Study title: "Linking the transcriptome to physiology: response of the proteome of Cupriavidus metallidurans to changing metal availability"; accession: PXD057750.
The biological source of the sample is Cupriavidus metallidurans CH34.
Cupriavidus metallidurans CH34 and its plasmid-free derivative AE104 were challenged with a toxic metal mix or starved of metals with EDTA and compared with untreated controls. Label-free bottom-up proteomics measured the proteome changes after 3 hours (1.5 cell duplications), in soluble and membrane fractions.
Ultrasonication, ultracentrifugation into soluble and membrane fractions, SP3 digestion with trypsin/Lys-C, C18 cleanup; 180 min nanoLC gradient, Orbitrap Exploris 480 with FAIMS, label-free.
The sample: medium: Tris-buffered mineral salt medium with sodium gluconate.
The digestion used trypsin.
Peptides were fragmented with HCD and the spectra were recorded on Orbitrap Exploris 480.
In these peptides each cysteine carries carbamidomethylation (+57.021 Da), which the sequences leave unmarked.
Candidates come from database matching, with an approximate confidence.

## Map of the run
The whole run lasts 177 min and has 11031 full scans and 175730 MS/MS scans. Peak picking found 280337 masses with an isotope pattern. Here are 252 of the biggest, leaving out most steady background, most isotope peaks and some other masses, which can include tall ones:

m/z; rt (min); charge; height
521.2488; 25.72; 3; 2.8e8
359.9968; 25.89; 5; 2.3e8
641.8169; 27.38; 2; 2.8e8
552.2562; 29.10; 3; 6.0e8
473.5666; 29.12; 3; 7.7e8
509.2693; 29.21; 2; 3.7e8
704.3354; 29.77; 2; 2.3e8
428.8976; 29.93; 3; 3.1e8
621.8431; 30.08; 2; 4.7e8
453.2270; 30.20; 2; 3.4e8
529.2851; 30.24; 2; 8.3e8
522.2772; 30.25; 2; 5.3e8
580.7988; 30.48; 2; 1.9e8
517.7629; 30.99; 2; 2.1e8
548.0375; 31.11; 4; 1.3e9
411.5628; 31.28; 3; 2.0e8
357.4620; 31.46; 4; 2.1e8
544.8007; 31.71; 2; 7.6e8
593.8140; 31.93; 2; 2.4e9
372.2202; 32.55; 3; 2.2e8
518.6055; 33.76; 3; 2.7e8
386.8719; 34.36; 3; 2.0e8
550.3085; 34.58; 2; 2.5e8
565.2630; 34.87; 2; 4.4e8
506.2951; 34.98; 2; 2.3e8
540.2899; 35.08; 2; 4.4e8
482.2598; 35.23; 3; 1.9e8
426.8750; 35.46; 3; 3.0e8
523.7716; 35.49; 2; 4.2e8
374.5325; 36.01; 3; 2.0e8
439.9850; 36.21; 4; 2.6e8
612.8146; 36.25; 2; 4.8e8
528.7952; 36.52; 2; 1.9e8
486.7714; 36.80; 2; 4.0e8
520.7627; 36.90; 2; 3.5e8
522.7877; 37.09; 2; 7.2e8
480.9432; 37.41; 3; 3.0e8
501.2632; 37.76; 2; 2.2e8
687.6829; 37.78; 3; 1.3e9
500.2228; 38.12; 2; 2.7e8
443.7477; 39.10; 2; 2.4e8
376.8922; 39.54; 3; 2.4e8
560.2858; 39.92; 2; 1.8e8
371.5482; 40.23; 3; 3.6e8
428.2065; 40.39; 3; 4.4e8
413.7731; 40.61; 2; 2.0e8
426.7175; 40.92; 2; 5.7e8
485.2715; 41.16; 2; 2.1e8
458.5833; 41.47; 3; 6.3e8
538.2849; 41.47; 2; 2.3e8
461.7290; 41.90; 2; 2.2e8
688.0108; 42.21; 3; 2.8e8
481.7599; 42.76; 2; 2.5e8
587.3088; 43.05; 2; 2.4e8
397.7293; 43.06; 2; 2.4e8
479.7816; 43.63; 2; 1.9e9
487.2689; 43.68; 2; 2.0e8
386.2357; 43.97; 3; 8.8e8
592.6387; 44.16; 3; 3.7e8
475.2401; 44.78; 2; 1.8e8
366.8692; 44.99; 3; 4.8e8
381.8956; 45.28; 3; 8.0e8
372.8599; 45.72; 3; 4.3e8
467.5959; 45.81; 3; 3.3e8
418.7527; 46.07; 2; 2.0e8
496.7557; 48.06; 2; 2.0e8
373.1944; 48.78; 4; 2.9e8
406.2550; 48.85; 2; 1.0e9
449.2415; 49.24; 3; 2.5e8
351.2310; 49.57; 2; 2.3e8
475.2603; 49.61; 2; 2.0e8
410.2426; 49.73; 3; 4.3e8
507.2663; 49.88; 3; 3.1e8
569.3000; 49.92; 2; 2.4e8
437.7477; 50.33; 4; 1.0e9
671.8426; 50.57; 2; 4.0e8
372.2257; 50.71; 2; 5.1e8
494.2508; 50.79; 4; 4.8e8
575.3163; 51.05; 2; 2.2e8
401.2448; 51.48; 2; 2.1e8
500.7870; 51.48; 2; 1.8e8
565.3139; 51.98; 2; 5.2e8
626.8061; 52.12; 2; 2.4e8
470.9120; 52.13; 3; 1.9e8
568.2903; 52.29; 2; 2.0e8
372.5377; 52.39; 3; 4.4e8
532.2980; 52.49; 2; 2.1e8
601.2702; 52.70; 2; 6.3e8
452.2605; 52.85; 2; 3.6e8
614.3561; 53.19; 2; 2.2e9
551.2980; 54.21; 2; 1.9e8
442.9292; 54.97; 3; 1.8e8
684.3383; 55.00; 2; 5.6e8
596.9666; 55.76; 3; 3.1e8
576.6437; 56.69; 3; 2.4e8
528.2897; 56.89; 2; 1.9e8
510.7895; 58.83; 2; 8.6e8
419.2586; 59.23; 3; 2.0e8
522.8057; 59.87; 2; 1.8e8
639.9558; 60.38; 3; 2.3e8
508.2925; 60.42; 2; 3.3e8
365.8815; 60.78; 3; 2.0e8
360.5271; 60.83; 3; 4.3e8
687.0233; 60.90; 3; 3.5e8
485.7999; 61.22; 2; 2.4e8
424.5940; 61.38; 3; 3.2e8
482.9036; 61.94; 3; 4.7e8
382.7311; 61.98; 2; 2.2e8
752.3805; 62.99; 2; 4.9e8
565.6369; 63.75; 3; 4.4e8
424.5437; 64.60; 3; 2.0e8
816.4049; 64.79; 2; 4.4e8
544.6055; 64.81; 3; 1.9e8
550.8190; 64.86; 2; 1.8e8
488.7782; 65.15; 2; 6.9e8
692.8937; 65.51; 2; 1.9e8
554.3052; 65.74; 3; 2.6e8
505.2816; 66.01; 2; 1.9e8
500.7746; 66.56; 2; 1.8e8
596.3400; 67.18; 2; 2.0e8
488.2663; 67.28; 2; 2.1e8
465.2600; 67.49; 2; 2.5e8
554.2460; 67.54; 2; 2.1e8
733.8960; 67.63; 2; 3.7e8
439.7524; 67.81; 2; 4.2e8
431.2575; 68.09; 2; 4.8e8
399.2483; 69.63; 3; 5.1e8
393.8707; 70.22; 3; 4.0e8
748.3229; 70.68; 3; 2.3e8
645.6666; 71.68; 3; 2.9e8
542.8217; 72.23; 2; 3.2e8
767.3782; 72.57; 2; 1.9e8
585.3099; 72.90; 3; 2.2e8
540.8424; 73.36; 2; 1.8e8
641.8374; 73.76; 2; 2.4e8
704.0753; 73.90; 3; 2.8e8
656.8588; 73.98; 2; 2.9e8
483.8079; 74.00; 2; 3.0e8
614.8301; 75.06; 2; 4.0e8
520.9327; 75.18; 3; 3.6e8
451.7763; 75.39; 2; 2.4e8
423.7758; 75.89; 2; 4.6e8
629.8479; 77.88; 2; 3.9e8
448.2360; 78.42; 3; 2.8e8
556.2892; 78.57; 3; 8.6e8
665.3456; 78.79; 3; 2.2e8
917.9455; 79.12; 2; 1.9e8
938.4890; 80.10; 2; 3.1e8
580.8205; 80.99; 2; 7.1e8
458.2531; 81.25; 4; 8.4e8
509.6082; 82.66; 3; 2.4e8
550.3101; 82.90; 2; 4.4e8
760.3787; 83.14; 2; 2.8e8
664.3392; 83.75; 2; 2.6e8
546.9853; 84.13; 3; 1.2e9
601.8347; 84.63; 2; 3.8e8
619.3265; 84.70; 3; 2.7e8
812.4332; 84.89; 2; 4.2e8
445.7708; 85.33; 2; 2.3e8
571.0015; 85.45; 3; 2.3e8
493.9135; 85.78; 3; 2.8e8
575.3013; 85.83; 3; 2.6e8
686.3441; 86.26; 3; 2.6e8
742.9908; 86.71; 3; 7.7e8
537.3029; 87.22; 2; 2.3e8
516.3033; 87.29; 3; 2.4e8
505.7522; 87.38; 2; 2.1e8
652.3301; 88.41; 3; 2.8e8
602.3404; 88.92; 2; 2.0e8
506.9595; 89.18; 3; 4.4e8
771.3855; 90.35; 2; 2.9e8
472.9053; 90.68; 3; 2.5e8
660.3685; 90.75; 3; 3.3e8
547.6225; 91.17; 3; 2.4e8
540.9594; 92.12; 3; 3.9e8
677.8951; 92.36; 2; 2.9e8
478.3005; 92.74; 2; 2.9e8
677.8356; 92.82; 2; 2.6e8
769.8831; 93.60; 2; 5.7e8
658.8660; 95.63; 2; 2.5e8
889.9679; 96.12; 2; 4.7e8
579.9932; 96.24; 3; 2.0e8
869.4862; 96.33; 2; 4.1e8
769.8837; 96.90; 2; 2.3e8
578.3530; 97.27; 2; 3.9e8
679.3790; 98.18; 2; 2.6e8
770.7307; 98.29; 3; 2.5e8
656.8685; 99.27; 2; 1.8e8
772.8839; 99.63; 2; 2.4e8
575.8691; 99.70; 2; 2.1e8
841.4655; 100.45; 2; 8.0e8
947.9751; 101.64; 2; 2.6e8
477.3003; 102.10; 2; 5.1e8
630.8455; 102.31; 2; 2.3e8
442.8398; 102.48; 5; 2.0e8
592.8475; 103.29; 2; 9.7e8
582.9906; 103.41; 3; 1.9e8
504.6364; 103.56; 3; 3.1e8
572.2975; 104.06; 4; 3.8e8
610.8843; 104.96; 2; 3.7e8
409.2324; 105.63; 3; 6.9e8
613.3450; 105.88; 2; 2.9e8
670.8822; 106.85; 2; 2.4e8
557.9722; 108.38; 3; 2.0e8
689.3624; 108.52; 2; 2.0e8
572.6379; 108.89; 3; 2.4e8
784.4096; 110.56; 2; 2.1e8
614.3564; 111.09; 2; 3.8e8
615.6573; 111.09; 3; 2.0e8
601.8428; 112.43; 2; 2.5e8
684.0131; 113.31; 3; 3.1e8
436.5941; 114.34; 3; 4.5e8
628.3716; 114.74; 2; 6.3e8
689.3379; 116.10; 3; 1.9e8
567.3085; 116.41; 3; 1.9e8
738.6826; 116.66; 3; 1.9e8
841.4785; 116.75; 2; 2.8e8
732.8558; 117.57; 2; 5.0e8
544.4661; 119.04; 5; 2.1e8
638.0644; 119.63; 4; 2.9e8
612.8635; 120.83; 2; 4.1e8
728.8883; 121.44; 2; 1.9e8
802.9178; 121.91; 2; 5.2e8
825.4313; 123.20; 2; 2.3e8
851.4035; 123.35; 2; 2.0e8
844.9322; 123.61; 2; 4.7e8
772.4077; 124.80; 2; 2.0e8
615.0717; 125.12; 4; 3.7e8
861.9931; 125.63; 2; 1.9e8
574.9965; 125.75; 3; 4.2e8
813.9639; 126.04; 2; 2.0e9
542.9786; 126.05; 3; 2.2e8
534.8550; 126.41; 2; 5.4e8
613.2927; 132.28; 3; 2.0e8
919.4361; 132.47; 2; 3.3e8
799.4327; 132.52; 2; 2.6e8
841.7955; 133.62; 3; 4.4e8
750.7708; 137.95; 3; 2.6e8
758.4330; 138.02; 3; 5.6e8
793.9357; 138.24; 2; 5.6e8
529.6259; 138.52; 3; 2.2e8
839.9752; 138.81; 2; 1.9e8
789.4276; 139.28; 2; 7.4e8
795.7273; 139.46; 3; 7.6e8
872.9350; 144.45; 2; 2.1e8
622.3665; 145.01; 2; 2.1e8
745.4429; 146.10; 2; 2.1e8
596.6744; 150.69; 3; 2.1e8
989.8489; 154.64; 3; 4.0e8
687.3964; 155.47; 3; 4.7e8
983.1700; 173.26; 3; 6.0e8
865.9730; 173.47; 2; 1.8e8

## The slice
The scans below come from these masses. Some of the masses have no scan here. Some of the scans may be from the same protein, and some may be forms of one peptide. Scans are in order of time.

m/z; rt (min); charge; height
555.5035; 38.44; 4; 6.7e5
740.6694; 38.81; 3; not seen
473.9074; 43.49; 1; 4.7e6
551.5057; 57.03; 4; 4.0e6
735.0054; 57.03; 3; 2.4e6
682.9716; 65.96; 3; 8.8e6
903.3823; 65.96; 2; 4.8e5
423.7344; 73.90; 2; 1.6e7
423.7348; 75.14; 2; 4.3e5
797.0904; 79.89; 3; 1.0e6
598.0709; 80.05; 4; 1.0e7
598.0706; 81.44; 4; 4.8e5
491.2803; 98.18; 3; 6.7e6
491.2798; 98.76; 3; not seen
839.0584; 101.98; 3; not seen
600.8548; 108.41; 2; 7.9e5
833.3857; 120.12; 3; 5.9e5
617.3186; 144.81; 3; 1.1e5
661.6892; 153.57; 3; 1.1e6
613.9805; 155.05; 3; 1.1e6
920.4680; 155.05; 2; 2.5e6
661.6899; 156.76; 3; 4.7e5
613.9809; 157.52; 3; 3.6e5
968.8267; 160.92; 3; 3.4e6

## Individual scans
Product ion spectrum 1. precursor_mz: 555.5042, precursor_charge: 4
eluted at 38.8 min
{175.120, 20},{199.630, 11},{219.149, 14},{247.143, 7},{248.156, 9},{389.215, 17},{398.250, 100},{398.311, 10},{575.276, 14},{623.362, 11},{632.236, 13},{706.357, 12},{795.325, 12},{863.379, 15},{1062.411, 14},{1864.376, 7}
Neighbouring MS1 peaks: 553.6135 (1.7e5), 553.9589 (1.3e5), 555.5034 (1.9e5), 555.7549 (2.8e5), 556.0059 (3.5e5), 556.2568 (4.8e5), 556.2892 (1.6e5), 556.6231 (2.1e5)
Sequences that fit:
#1 RLQPAGAVYHCM[Oxidation]EDADVDR | 0.90
Protein: D-aminoacylase (N-acyl-D-amino-acid deacylase) (Rmet_4772, Q1LDZ2)
Assigned peaks: y1 at 175.12; y3 at 389.22; y5 at 575.28; y10++ at 632.24; b3 at 398.25; b3++ at 199.63; b4++ at 248.16; b6 at 623.36; y9-CH4SO at 1062.41

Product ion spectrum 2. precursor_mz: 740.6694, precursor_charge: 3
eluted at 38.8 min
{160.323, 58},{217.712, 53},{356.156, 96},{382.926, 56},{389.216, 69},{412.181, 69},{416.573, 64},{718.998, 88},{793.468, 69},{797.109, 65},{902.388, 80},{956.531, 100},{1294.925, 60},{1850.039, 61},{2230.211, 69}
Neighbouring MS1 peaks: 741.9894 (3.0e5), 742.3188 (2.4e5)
Sequences that fit:
#1 RLQPAGAVYHCM[Oxidation]EDADVDR at M+1 | 0.60
#2 anything else | 0.40
Protein: D-aminoacylase (N-acyl-D-amino-acid deacylase) (Rmet_4772, Q1LDZ2), if the peptide is right
Assigned peaks: y3 at 389.22; b8 at 793.47; b9 at 956.53; y16-H2O++ at 902.39

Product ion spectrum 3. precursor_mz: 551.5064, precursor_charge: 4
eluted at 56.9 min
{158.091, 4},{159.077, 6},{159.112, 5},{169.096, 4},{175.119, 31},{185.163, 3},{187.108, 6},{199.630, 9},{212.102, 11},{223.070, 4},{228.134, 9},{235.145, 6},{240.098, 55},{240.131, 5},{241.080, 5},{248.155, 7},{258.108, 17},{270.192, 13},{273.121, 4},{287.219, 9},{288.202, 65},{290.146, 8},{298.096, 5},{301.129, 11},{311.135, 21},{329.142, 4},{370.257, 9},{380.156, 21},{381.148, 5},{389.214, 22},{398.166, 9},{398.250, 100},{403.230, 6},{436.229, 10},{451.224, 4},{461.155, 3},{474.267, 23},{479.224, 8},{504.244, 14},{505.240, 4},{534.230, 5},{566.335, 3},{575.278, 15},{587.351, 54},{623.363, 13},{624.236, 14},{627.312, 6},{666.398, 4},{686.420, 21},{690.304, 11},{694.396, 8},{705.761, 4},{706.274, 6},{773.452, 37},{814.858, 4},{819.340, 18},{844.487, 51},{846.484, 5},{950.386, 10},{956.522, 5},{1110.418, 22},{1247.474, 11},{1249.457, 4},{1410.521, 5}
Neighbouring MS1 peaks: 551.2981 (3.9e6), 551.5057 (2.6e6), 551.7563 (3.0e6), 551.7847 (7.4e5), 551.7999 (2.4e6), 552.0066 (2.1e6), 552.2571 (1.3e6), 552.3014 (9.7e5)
Against scan 1, the neutral mass is about 15.99 Da lighter. Shared peaks include scan 1's b3, b3++, b4++, b6, y1, y3 and y5. Shifted by that mass, divided by the ion's charge: scan 1's y10++ to 624.24.
Sequences that fit:
#1 RLQPAGAVYHCMEDADVDR | 0.99
Protein: D-aminoacylase (N-acyl-D-amino-acid deacylase) (Rmet_4772, Q1LDZ2)
Assigned peaks: y1 at 175.12; y2 at 290.15; y3 at 389.21; y4 at 504.24; y5 at 575.28; y6 at 690.30; y7 at 819.34; y8 at 950.39; y9 at 1110.42; y10 at 1247.47; y10++ at 624.24; y11 at 1410.52; y11++ at 705.76; b2 at 270.19; b3 at 398.25; b3++ at 199.63; b4++ at 248.16; b5 at 566.34; b6 at 623.36; b7 at 694.40; b9 at 956.52; b11++ at 627.31; b13+++ at 505.24; b14++ at 814.86; y1-NH3 at 158.09; y2-NH3 at 273.12; a3 at 370.26; a7 at 666.40; internal PA at 169.10; internal GAV at 228.13; internal HC at 298.10; internal YH at 301.13
Further peaks fit a co-eluting peptide: EQASVIADIR, charge 2, m/z 551.30; its peaks: b2 at 258.11; y2 at 288.20; b3 at 329.14; y3 at 403.23; y4 at 474.27; y5 at 587.35; y6 at 686.42; y7 at 773.45; y8 at 844.49

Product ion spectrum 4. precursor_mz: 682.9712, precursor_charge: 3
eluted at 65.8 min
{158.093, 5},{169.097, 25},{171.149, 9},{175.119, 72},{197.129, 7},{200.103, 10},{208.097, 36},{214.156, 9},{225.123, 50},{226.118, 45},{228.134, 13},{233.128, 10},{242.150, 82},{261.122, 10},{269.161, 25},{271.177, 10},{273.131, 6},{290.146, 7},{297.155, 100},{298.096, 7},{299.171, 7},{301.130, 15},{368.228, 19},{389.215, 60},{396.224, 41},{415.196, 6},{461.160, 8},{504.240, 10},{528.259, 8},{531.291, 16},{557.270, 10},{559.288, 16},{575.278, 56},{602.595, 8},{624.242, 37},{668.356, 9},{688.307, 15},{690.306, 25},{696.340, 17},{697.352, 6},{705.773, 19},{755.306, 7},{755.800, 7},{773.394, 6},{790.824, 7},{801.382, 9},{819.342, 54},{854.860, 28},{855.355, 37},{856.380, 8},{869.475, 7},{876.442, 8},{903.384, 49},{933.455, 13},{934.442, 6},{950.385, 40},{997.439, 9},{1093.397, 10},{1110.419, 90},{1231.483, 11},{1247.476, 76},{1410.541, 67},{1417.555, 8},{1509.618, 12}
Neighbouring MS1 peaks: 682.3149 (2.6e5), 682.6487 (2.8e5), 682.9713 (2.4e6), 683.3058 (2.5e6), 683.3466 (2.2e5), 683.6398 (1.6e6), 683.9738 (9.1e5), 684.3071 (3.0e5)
Relative to scan 3, the neutral mass is about 156.10 Da lighter. Recurring here: that scan's y6, y7, y8, y9, y10, y10++, y11 and y11++. Shifted by that mass: that scan's b3 to 242.15 (b2 here).
Sequences that fit:
#1 LQPAGAVYHCMEDADVDR | 0.99
Protein: D-aminoacylase (N-acyl-D-amino-acid deacylase) (Rmet_4772, Q1LDZ2)
Assigned peaks: y1 at 175.12; y2 at 290.15; y3 at 389.22; y4 at 504.24; y5 at 575.28; y6 at 690.31; y7 at 819.34; y8 at 950.39; y9 at 1110.42; y10 at 1247.48; y10++ at 624.24; y11 at 1410.54; y11++ at 705.77; y12 at 1509.62; y12++ at 755.31; y13++ at 790.82; y15++ at 854.86; y16++ at 903.38; y16+++ at 602.60; b2 at 242.15; y1-NH3 at 158.09; y5-H2O at 557.27; y9-NH3 at 1093.40; b2-NH3 at 225.12; a2 at 214.16; internal PA at 169.10; internal AGA at 200.10; internal QP at 226.12; internal GAV at 228.13; internal QPA at 297.16; internal HC at 298.10; internal AGAV at 299.17; internal YH at 301.13; internal PAGAV at 396.22; internal YHC at 461.16; internal PAGAVY at 559.29; y15++ M+1 at 855.36

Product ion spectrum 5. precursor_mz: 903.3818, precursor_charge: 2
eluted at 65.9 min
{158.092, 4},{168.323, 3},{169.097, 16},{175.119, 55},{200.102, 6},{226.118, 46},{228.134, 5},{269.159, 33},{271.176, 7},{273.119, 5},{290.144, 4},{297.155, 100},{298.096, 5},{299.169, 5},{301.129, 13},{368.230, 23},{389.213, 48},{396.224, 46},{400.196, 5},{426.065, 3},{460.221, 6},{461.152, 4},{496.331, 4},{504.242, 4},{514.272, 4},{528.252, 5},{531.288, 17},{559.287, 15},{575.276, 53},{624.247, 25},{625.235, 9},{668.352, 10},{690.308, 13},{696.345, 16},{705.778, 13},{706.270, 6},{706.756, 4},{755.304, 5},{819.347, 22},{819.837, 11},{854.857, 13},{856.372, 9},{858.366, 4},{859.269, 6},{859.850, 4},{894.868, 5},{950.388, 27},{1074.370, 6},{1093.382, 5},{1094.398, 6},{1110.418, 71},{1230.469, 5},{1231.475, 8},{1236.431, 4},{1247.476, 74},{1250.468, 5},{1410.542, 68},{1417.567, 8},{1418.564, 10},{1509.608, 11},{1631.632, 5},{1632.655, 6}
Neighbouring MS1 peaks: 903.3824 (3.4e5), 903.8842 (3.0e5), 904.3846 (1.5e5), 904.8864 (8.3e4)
Compared with scan 4, this peptide measures about 241.14 Da lighter. The two peak together, so the shorter may have broken off the longer in the ion source. Recurring here: scan 4's y9, y10, y10++, y11, y11++, y12, y12++ and y15++.
Sequences that fit:
#1 PAGAVYHCMEDADVDR | 0.99
Protein: D-aminoacylase (N-acyl-D-amino-acid deacylase) (Rmet_4772, Q1LDZ2)
Assigned peaks: y1 at 175.12; y2 at 290.14; y3 at 389.21; y4 at 504.24; y5 at 575.28; y6 at 690.31; y7 at 819.35; y8 at 950.39; y9 at 1110.42; y10 at 1247.48; y10++ at 624.25; y11 at 1410.54; y11++ at 705.78; y12 at 1509.61; y12++ at 755.30; y15++ at 854.86; b2 at 169.10; b3 at 226.12; b4 at 297.16; b5 at 396.22; b6 at 559.29; b7 at 696.35; b8 at 856.37; b11 at 1231.48; b15 at 1631.63; y1-NH3 at 158.09; y2-NH3 at 273.12; y9-NH3 at 1093.38; a4 at 269.16; a5 at 368.23; a6 at 531.29; a7 at 668.35; precursor-NH3++ at 894.87; internal AGA at 200.10; internal GAV at 228.13; internal HC at 298.10; internal AGAV at 299.17; internal YH at 301.13; internal VYH at 400.20

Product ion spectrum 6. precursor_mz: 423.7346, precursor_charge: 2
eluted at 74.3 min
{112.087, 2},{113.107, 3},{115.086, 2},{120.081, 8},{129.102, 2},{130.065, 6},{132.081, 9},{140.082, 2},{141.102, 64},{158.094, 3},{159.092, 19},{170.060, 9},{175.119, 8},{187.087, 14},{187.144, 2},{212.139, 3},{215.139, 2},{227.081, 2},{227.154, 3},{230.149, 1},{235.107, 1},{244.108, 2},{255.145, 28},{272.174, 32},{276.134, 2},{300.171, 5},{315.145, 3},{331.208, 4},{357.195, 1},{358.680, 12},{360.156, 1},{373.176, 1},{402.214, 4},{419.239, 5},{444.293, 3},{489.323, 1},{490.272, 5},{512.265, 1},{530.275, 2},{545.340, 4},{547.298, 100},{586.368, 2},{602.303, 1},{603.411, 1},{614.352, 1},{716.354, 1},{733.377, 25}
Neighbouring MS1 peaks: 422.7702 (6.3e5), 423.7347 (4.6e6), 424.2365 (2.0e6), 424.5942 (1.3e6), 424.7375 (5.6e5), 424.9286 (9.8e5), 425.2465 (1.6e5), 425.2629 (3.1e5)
Sequences that fit:
#1 LWGAFPR | 0.99
Protein: D-aminoacylase (N-acyl-D-amino-acid deacylase) (Rmet_4772, Q1LDZ2)
Assigned peaks: y1 at 175.12; y2 at 272.17; y3 at 419.24; y4 at 490.27; y5 at 547.30; y6 at 733.38; b2 at 300.17; b3 at 357.20; y1-NH3 at 158.09; y2-NH3 at 255.15; y3-NH3 at 402.21; y5-NH3 at 530.28; y6-NH3 at 716.35; y6-NH3++ at 358.68; internal WG at 244.11; internal GAF at 276.13; internal WGA at 315.15; Imm-R-NH3 at 112.09; Imm-F at 120.08; Imm-W at 159.09
Further peaks fit a co-eluting peptide: IKDTGVITLGVR, charge 3, m/z 424.59; its peaks: y3 at 331.21; y4 at 444.29; y5 at 545.34; b6 at 614.35

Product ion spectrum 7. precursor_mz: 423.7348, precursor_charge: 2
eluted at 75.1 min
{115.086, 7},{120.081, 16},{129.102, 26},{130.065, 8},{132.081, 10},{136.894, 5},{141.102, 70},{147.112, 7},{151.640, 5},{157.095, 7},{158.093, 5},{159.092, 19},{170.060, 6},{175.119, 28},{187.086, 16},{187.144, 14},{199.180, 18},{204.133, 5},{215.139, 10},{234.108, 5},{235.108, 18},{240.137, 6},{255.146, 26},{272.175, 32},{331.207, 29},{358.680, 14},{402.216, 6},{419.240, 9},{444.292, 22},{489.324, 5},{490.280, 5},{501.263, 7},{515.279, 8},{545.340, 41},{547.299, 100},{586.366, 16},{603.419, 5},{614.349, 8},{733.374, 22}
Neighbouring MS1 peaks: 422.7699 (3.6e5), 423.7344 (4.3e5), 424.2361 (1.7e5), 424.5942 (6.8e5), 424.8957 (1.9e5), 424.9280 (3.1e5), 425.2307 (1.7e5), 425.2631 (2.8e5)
The same precursor as scan 6. Shared peaks include scan 6's y1, y2, y3, y4, y5 and y6.
Sequences that fit:
#1 LWGAFPR | 0.99
Protein: D-aminoacylase (N-acyl-D-amino-acid deacylase) (Rmet_4772, Q1LDZ2)
Assigned peaks: y1 at 175.12; y2 at 272.18; y3 at 419.24; y4 at 490.28; y5 at 547.30; y6 at 733.37; y1-NH3 at 158.09; y2-NH3 at 255.15; y3-NH3 at 402.22; y6-NH3++ at 358.68; Imm-F at 120.08; Imm-W at 159.09
Further peaks fit a co-eluting peptide: IKDTGVITLGVR, charge 3, m/z 424.59; its peaks: y3 at 331.21; y4 at 444.29; b5 at 515.28; y5 at 545.34; b6 at 614.35

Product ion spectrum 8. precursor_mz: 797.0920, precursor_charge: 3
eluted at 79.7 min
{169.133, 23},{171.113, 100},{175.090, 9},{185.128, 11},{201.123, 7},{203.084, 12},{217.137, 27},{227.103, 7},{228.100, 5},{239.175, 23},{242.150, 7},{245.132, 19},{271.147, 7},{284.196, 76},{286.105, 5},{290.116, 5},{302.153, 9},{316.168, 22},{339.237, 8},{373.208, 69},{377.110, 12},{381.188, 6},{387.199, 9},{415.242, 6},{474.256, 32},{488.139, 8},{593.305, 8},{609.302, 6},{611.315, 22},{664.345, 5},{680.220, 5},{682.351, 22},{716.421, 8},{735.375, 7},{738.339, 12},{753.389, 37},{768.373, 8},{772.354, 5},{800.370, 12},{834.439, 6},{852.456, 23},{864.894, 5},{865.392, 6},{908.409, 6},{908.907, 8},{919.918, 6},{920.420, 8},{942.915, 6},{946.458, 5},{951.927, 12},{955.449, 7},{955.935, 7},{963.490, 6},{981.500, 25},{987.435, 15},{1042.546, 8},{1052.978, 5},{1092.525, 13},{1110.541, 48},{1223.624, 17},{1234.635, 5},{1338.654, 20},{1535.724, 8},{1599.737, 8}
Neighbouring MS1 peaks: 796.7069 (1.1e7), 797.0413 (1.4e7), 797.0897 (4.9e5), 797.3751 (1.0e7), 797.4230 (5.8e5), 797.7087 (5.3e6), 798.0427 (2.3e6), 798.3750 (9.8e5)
Sequences that fit:
#1 ILSHPATVVGSDGLPNDPLPHPR | 0.60
#2 anything else | 0.40
Protein: D-aminoacylase (N-acyl-D-amino-acid deacylase) (Rmet_4772, Q1LDZ2), if the peptide is right
Assigned peaks: y6 at 716.42; y9 at 1042.55; y12++ at 664.35; b13 at 1234.64; y4-NH3++ at 245.13
Further peaks fit a co-eluting peptide: VALMASSEGGM[Oxidation]DIEEVAAHTPEK, charge 3, m/z 796.71; its peaks: b2 at 171.11; b3 at 284.20; y3 at 373.21; y4 at 474.26; y5 at 611.32; y6 at 682.35; y7 at 753.39; y8 at 852.46; y9 at 981.50; y10 at 1110.54; y11 at 1223.62; y12 at 1338.65; y15 at 1599.74

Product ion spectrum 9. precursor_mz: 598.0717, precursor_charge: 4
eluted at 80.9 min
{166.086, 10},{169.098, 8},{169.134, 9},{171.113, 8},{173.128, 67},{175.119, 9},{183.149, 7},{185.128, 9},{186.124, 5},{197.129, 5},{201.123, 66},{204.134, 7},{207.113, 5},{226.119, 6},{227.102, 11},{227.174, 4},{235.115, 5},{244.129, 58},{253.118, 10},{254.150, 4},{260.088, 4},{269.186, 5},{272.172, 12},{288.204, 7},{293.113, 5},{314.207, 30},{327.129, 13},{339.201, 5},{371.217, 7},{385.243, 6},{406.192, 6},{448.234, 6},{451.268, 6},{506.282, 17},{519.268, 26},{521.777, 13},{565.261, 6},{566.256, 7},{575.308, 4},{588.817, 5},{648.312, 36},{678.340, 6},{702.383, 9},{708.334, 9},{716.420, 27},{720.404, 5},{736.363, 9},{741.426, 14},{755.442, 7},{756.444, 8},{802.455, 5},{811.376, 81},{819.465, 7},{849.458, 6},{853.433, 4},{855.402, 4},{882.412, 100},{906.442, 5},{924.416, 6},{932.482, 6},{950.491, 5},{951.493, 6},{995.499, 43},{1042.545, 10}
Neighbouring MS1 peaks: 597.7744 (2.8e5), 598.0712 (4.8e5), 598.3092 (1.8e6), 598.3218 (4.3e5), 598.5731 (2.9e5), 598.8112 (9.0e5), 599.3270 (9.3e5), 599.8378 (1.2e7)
Sequences that fit:
#1 ILSHPATVVGSDGLPNDPLPHPR | 0.99
Protein: D-aminoacylase (N-acyl-D-amino-acid deacylase) (Rmet_4772, Q1LDZ2)
Assigned peaks: y1 at 175.12; y2 at 272.17; y4 at 506.28; y6 at 716.42; y9 at 1042.55; y9++ at 521.78; y14++ at 736.36; b2 at 227.17; b3 at 314.21; b4 at 451.27; b7 at 720.40; b8 at 819.47; b7-H2O at 702.38

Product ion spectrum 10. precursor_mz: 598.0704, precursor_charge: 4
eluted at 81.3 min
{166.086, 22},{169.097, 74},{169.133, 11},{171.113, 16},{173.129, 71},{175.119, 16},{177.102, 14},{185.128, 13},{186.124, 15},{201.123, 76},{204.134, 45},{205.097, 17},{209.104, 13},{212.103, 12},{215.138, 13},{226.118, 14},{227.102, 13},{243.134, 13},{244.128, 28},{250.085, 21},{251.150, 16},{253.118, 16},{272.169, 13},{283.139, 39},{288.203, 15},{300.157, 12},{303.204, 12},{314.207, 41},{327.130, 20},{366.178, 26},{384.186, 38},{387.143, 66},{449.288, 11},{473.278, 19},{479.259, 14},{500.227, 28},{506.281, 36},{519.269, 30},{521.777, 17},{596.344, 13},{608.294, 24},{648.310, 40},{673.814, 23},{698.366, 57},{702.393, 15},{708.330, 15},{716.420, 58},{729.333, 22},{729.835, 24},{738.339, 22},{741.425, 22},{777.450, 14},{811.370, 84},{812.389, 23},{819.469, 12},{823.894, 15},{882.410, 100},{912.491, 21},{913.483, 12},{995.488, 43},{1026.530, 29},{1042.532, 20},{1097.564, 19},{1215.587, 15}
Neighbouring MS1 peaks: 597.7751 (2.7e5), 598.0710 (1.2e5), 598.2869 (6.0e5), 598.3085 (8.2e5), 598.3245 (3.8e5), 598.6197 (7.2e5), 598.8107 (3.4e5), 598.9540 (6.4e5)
The same precursor as scan 9 and at about the same time. The peaks in common include scan 9's b3, b8, y1, y2, y4, y6, y9 and y9++.
Sequences that fit:
#1 ILSHPATVVGSDGLPNDPLPHPR | 0.90
Protein: D-aminoacylase (N-acyl-D-amino-acid deacylase) (Rmet_4772, Q1LDZ2)
Assigned peaks: y1 at 175.12; y2 at 272.17; y4 at 506.28; y6 at 716.42; y9 at 1042.53; y9++ at 521.78; b3 at 314.21; b8 at 819.47; b7-H2O at 702.39

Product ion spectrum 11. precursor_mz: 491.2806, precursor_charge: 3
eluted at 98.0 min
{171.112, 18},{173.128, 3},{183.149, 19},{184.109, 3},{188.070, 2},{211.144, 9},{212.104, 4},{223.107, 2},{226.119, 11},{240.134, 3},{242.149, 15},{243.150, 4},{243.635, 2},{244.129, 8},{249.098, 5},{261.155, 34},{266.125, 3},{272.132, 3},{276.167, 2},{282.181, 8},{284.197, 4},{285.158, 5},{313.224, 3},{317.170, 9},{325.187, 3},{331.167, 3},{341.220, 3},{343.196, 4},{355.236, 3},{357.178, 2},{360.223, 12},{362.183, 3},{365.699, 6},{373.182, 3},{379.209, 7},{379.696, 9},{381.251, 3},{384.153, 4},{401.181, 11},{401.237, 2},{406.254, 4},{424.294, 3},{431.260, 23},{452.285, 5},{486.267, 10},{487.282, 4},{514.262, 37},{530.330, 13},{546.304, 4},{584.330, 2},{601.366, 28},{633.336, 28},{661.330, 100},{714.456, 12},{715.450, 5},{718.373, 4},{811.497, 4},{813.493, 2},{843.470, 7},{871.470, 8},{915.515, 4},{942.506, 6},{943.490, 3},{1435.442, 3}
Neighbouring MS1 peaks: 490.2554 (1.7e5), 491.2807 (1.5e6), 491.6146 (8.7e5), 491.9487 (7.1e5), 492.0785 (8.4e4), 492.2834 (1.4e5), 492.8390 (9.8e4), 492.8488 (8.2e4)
Sequences that fit:
#1 DRELFPLAVAVNK | 0.99
Protein: D-aminoacylase (N-acyl-D-amino-acid deacylase) (Rmet_4772, Q1LDZ2)
Assigned peaks: y2 at 261.16; y3 at 360.22; y4 at 431.26; y5 at 530.33; y6 at 601.37; y7 at 714.46; y8 at 811.50; y8++ at 406.25; b2 at 272.13; b3 at 401.18; b4 at 514.26; b5 at 661.33; b5++ at 331.17; b6++ at 379.70; b7 at 871.47; b8 at 942.51; y2-NH3 at 244.13; y3-NH3 at 343.20; y6-NH3 at 584.33; b3-NH3 at 384.15; a3 at 373.18; a4 at 486.27; a5 at 633.34; a7 at 843.47; internal AV at 171.11; internal PL-CO at 183.15; internal PL at 211.14; internal AVA at 242.15; internal PLA at 282.18; internal LAV at 284.20; internal AVN at 285.16; internal AVAV at 341.22; internal LAVA at 355.24; internal PLAV at 381.25; internal PLAVA at 452.29; internal RELF at 546.30

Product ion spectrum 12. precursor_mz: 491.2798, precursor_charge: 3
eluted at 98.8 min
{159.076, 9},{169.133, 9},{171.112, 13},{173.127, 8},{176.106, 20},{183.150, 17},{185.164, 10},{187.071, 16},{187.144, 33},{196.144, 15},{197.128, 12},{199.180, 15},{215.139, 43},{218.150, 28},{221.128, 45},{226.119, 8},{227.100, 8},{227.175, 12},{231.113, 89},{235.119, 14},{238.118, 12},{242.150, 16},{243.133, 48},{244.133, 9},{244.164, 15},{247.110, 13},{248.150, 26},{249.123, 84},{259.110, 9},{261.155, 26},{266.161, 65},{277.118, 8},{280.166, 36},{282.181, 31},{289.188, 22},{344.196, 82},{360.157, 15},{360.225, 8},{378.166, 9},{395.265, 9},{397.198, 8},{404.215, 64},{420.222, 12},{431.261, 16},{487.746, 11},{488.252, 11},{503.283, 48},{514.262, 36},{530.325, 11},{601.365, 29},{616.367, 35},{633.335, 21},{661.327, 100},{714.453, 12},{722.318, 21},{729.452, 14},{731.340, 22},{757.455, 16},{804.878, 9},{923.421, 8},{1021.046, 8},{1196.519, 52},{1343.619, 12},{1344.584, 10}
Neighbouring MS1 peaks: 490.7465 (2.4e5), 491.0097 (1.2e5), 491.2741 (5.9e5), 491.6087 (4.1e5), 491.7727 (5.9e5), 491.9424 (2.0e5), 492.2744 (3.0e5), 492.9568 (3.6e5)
The same precursor as scan 11. The peaks in common include that scan's b4, b5, y2, y3, y4, y5, y6 and y7.
Sequences that fit:
#1 DRELFPLAVAVNK | 0.99
Protein: D-aminoacylase (N-acyl-D-amino-acid deacylase) (Rmet_4772, Q1LDZ2)
Assigned peaks: y2 at 261.16; y3 at 360.23; y4 at 431.26; y5 at 530.33; y6 at 601.37; y7 at 714.45; b4 at 514.26; b5 at 661.33; y2-NH3 at 244.13; b4-NH3++ at 249.12; a5 at 633.34; internal AVA at 242.15; internal PLA at 282.18

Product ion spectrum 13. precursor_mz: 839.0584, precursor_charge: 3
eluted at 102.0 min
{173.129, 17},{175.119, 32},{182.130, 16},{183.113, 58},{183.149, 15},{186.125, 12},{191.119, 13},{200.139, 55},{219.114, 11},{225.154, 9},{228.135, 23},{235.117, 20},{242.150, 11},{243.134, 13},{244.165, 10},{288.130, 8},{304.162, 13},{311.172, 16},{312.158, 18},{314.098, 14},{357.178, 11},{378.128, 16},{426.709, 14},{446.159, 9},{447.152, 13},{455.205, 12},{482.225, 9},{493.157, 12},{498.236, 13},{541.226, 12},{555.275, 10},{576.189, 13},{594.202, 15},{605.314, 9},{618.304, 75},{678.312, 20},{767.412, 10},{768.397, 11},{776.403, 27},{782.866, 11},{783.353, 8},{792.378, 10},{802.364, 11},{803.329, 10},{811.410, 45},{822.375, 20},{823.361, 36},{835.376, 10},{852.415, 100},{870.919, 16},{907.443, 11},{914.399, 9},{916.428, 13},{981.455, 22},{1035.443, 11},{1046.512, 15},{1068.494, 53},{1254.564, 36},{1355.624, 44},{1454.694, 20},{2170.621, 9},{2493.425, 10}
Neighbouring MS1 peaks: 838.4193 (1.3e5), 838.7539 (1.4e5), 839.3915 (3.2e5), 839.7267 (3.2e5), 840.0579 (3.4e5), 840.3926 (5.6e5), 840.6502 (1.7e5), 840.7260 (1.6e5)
Sequences that fit:
#1 QVTNDFDIQVTWSEPHPTMGGR | 0.90
Protein: D-aminoacylase (N-acyl-D-amino-acid deacylase) (Rmet_4772, Q1LDZ2)
Assigned peaks: y1 at 175.12; y6 at 618.30; y8 at 852.42; y8++ at 426.71; y9 at 981.46; y10 at 1068.49; y11 at 1254.56; y12 at 1355.62; y12++ at 678.31; y13 at 1454.69; b2 at 228.14; y8-NH3 at 835.38; y9-H2O++ at 482.23; y14-H2O++ at 782.87; y14-NH3++ at 783.35; b3-H2O at 311.17; b3-NH3 at 312.16; b5-NH3 at 541.23; b7-NH3 at 803.33; a2 at 200.14; internal PH at 235.12; internal IQ at 242.15; internal DIQ at 357.18; internal DFD at 378.13

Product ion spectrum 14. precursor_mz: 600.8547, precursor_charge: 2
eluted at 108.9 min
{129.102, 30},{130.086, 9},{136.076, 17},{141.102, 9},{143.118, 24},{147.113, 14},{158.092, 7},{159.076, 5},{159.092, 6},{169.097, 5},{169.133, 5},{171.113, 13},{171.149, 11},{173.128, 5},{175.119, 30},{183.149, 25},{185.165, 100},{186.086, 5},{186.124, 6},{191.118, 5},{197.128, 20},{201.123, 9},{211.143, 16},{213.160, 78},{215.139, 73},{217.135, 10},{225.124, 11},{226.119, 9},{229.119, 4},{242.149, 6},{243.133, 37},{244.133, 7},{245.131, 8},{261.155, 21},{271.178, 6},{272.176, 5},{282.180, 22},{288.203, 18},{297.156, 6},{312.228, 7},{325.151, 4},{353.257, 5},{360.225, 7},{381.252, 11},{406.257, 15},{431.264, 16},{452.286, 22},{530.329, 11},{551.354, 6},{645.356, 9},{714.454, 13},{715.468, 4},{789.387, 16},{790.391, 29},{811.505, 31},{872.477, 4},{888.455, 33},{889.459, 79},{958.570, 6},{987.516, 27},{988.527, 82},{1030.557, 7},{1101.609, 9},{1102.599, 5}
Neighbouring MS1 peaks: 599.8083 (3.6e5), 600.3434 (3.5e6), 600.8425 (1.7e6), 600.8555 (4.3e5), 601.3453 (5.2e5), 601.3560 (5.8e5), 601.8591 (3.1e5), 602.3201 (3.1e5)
Against scan 12, this peptide measures about 271.12 Da lighter. The peaks in common include that scan's y2, y3, y4, y5 and y7. Shifted by that mass: that scan's b4 to 243.13 (b2 here).
Sequences that fit:
#1 ELFPLAVAVNK | 0.99
Protein: D-aminoacylase (N-acyl-D-amino-acid deacylase) (Rmet_4772, Q1LDZ2)
Assigned peaks: y1 at 147.11; y2 at 261.16; y3 at 360.23; y4 at 431.26; y5 at 530.33; y7 at 714.45; y8 at 811.51; y8++ at 406.26; y9 at 958.57; b2 at 243.13; y1-H2O at 129.10; y1-NH3 at 130.09; y2-NH3 at 244.13; b2-H2O at 225.12; a2 at 215.14; internal AVA at 242.15; internal PLA at 282.18; internal PLAV at 381.25; internal PLAVA at 452.29; internal PLAVAV at 551.35

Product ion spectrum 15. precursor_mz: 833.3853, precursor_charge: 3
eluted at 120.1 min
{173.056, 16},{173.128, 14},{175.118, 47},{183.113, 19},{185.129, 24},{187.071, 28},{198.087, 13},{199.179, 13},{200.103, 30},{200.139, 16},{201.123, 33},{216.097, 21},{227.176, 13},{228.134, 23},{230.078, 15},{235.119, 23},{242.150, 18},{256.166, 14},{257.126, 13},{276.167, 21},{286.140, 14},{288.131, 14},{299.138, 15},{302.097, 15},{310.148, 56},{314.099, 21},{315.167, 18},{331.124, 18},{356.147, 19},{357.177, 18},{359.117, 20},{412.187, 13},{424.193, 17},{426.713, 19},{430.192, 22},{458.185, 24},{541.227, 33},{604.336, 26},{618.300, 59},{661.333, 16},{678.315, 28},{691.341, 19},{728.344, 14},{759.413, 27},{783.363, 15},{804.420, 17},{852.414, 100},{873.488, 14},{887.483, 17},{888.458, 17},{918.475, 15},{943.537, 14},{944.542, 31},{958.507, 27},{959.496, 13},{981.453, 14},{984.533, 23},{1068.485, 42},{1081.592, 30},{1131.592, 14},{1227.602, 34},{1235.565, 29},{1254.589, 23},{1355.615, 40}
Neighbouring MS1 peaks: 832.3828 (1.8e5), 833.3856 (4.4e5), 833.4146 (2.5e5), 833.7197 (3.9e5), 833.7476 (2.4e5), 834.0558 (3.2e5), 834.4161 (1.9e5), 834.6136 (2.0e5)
Relative to scan 13, this peptide measures about 17.02 Da lighter. Recurring here: scan 13's y6, y8, y8++, y9, y10, y11, y12 and y12++.
Sequences that fit:
#1 [Gln->pyro-Glu]-QVTNDFDIQVTWSEPHPTMGGR | 0.90
Protein: D-aminoacylase (N-acyl-D-amino-acid deacylase) (Rmet_4772, Q1LDZ2)
Assigned peaks: y1 at 175.12; y6 at 618.30; y8 at 852.41; y8++ at 426.71; y9 at 981.45; y10 at 1068.49; y11 at 1254.59; y12 at 1355.62; y12++ at 678.32; b5 at 541.23; y14-NH3++ at 783.36; a2 at 183.11; internal VTN at 315.17; internal TND at 331.12; internal DIQ at 357.18; internal VTND at 430.19

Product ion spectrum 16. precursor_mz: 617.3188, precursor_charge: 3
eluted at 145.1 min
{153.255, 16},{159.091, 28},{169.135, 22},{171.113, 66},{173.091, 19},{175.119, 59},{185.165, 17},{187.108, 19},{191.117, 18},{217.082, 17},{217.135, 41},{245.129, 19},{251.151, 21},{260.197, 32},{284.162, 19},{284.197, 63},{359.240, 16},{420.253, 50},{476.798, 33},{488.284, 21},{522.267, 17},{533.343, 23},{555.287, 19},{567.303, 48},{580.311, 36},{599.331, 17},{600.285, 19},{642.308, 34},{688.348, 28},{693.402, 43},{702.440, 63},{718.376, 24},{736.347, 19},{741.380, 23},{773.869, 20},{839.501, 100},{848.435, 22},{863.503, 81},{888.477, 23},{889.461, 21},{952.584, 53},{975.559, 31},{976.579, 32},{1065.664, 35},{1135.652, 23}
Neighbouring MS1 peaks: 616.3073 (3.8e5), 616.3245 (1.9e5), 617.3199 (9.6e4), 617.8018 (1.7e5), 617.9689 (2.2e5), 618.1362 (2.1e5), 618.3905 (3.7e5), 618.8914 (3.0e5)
Sequences that fit: unidentified

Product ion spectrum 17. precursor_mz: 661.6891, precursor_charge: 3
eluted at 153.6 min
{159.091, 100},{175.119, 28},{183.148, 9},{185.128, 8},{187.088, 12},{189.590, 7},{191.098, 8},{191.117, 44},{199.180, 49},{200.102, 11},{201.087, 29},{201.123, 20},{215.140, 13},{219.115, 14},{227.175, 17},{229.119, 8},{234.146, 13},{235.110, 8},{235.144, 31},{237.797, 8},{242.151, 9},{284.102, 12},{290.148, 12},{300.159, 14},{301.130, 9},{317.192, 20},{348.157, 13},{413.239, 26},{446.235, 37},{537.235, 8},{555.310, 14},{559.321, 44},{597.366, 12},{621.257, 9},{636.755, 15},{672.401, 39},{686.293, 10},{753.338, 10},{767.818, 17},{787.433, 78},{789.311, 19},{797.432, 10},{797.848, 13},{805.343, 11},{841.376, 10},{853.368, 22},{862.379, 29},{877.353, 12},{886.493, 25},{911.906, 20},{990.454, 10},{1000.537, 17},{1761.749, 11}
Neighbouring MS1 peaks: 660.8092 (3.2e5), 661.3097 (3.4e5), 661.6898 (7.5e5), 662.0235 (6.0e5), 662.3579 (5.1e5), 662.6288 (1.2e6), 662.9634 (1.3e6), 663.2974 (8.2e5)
Sequences that fit:
#1 LLADIAAEWNVDLLEAAR | 0.99
Protein: D-aminoacylase (N-acyl-D-amino-acid deacylase) (Rmet_4772, Q1LDZ2)
Assigned peaks: y1 at 175.12; y3 at 317.19; y4 at 446.24; y5 at 559.32; y6 at 672.40; y7 at 787.43; y8 at 886.49; y9 at 1000.54; b2 at 227.18; b4 at 413.24; b6 at 597.37; b8 at 797.43; a2 at 199.18; internal LA at 185.13; internal AE at 201.09; internal DI-CO at 201.12; internal DI at 229.12; internal WN at 301.13; Imm-W at 159.09

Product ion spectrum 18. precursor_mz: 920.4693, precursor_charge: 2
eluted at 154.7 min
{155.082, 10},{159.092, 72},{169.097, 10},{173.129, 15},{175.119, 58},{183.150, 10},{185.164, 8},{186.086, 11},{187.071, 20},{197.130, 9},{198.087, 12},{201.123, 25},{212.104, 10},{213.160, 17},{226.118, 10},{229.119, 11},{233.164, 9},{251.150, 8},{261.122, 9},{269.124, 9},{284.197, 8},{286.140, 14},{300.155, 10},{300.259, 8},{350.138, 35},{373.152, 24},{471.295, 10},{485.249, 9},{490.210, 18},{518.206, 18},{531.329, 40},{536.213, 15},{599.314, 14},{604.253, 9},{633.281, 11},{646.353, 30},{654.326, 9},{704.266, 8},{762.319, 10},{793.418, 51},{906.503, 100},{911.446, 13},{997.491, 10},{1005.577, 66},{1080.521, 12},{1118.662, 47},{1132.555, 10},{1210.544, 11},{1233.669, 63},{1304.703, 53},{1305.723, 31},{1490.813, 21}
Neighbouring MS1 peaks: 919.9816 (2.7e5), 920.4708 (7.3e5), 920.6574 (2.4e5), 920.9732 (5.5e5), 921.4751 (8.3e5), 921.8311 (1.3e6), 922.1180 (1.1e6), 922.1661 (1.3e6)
Sequences that fit:
#1 EGYWADLVLFDAATIR | 0.99
Protein: D-aminoacylase (N-acyl-D-amino-acid deacylase) (Rmet_4772, Q1LDZ2)
Assigned peaks: y1 at 175.12; y5 at 531.33; y6 at 646.35; y7 at 793.42; y8 at 906.50; y9 at 1005.58; y10 at 1118.66; y11 at 1233.67; y12 at 1304.70; y13 at 1490.81; b2 at 187.07; b3 at 350.14; b4 at 536.21; b4-H2O at 518.21; b6-H2O at 704.27; precursor-H2O++ at 911.45; internal LV-CO at 185.16; internal DL-CO at 201.12; internal LV at 213.16; internal DL at 229.12; internal ADL at 300.16; internal WAD at 373.15; Imm-W at 159.09

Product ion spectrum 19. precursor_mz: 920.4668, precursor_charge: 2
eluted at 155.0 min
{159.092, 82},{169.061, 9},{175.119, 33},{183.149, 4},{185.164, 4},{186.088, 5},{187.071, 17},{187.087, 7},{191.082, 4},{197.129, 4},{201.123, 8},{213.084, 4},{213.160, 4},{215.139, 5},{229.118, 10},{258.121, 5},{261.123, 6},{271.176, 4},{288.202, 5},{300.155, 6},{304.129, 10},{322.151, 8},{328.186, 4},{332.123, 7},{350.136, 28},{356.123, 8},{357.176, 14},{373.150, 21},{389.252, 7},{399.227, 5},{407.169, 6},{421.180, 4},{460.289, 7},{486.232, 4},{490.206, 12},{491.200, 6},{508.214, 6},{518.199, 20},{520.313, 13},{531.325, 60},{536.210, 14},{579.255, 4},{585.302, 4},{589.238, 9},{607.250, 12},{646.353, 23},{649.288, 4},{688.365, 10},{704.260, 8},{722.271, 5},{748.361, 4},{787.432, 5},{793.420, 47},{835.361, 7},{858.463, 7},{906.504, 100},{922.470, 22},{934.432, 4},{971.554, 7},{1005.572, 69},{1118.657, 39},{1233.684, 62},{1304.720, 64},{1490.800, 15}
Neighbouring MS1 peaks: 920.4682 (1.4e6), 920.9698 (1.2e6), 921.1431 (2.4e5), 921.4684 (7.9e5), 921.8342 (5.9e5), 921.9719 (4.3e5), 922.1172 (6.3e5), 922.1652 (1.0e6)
Same precursor as scan 18 and at about the same time. Shared peaks include that scan's y6, y7, y8, y9, y10, y11, y12 and y13.
Sequences that fit:
#1 EGYWADLVLFDAATIR | 0.99
Protein: D-aminoacylase (N-acyl-D-amino-acid deacylase) (Rmet_4772, Q1LDZ2)
Assigned peaks: y1 at 175.12; y2 at 288.20; y3 at 389.25; y4 at 460.29; y5 at 531.33; y6 at 646.35; y7 at 793.42; y8 at 906.50; y9 at 1005.57; y10 at 1118.66; y11 at 1233.68; y12 at 1304.72; y13 at 1490.80; b2 at 187.07; b3 at 350.14; b4 at 536.21; b5 at 607.25; b6 at 722.27; b7 at 835.36; b8 at 934.43; y2-NH3 at 271.18; b2-H2O at 169.06; b3-H2O at 332.12; b4-H2O at 518.20; b5-H2O at 589.24; b6-H2O at 704.26; a5 at 579.26; internal LV-CO at 185.16; internal TI-H2O at 197.13; internal DL-CO at 201.12; internal LV at 213.16; internal TI at 215.14; internal DL at 229.12; internal ADL at 300.16; internal DLV at 328.19; internal WAD at 373.15; internal ADLV at 399.23; internal GYW at 407.17; internal WADL at 486.23; Imm-W at 159.09

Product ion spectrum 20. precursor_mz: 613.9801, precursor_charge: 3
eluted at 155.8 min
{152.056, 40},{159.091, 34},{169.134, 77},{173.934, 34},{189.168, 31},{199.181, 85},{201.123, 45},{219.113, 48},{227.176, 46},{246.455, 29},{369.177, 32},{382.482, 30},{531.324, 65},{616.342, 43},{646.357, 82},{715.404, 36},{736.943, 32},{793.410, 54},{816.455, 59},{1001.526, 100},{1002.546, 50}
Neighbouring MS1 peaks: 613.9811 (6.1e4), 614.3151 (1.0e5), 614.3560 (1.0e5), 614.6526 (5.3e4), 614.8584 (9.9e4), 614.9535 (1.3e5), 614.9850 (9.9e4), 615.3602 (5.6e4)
Same neutral mass as scan 19, at another charge. The peaks in common include scan 19's y5, y6 and y7.
Sequences that fit:
#1 EGYWADLVLFDAATIR | 0.60
#2 anything else | 0.40
Protein: D-aminoacylase (N-acyl-D-amino-acid deacylase) (Rmet_4772, Q1LDZ2), if the peptide is right
Assigned peaks: y5 at 531.32; y6 at 646.36; y7 at 793.41; Imm-W at 159.09

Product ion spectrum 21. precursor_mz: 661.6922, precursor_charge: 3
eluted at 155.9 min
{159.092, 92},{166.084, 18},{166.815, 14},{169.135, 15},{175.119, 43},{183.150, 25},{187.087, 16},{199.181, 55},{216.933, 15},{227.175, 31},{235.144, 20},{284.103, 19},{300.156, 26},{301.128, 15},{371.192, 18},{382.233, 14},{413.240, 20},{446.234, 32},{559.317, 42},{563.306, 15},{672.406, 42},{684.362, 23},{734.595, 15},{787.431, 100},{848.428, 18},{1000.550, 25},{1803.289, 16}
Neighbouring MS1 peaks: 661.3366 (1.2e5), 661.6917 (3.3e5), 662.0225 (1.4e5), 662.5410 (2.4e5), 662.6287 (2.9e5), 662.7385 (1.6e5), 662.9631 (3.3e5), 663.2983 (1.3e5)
Same precursor as scan 17, but 2 min later. The peaks in common include that scan's b2, b4, y1, y4, y5, y6, y7 and y9.
Sequences that fit:
#1 LLADIAAEWNVDLLEAAR | 0.90
Protein: D-aminoacylase (N-acyl-D-amino-acid deacylase) (Rmet_4772, Q1LDZ2)
Assigned peaks: y1 at 175.12; y4 at 446.23; y5 at 559.32; y6 at 672.41; y7 at 787.43; y9 at 1000.55; b2 at 227.18; b4 at 413.24; a2 at 199.18; internal LAD at 300.16; internal WN at 301.13; internal ADIA at 371.19; Imm-W at 159.09

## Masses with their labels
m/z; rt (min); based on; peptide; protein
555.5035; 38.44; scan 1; RLQPAGAVYHCM[Oxidation]EDADVDR; D-aminoacylase (N-acyl-D-amino-acid deacylase) (Q1LDZ2)
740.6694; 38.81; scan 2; RLQPAGAVYHCM[Oxidation]EDADVDR at M+1 (uncertain); D-aminoacylase (N-acyl-D-amino-acid deacylase) (Q1LDZ2), if the peptide is right
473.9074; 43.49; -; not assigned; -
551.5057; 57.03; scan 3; RLQPAGAVYHCMEDADVDR; D-aminoacylase (N-acyl-D-amino-acid deacylase) (Q1LDZ2)
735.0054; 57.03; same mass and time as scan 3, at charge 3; RLQPAGAVYHCMEDADVDR; D-aminoacylase (N-acyl-D-amino-acid deacylase) (Q1LDZ2)
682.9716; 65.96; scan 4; LQPAGAVYHCMEDADVDR; D-aminoacylase (N-acyl-D-amino-acid deacylase) (Q1LDZ2)
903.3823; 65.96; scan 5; PAGAVYHCMEDADVDR; D-aminoacylase (N-acyl-D-amino-acid deacylase) (Q1LDZ2)
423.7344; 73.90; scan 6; LWGAFPR; D-aminoacylase (N-acyl-D-amino-acid deacylase) (Q1LDZ2)
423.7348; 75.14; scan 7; LWGAFPR; D-aminoacylase (N-acyl-D-amino-acid deacylase) (Q1LDZ2)
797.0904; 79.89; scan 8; ILSHPATVVGSDGLPNDPLPHPR (uncertain); D-aminoacylase (N-acyl-D-amino-acid deacylase) (Q1LDZ2), if the peptide is right
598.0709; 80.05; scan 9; ILSHPATVVGSDGLPNDPLPHPR; D-aminoacylase (N-acyl-D-amino-acid deacylase) (Q1LDZ2)
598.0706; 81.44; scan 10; ILSHPATVVGSDGLPNDPLPHPR; D-aminoacylase (N-acyl-D-amino-acid deacylase) (Q1LDZ2)
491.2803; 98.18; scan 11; DRELFPLAVAVNK; D-aminoacylase (N-acyl-D-amino-acid deacylase) (Q1LDZ2)
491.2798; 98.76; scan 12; DRELFPLAVAVNK; D-aminoacylase (N-acyl-D-amino-acid deacylase) (Q1LDZ2)
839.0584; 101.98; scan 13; QVTNDFDIQVTWSEPHPTMGGR; D-aminoacylase (N-acyl-D-amino-acid deacylase) (Q1LDZ2)
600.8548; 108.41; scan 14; ELFPLAVAVNK; D-aminoacylase (N-acyl-D-amino-acid deacylase) (Q1LDZ2)
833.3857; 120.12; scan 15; [Gln->pyro-Glu]-QVTNDFDIQVTWSEPHPTMGGR; D-aminoacylase (N-acyl-D-amino-acid deacylase) (Q1LDZ2)
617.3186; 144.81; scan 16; not assigned; -
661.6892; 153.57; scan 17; LLADIAAEWNVDLLEAAR; D-aminoacylase (N-acyl-D-amino-acid deacylase) (Q1LDZ2)
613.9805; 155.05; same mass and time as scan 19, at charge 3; EGYWADLVLFDAATIR; D-aminoacylase (N-acyl-D-amino-acid deacylase) (Q1LDZ2)
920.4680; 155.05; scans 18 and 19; EGYWADLVLFDAATIR; D-aminoacylase (N-acyl-D-amino-acid deacylase) (Q1LDZ2)
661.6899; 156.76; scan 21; LLADIAAEWNVDLLEAAR; D-aminoacylase (N-acyl-D-amino-acid deacylase) (Q1LDZ2)
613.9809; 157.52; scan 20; EGYWADLVLFDAATIR (uncertain); D-aminoacylase (N-acyl-D-amino-acid deacylase) (Q1LDZ2), if the peptide is right
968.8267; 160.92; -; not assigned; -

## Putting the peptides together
- Scans 1, 3, 4, 5, 6, 7, 9, 10, 11, 12, 13, 14, 15, 17, 18, 19 and 21: 10 peptides of D-aminoacylase (N-acyl-D-amino-acid deacylase) (Rmet_4772, Q1LDZ2). These scans cover residues 297-385, 393-405 and 424-439 of its 487 residues. Scans 2, 8 and 20 may belong here too.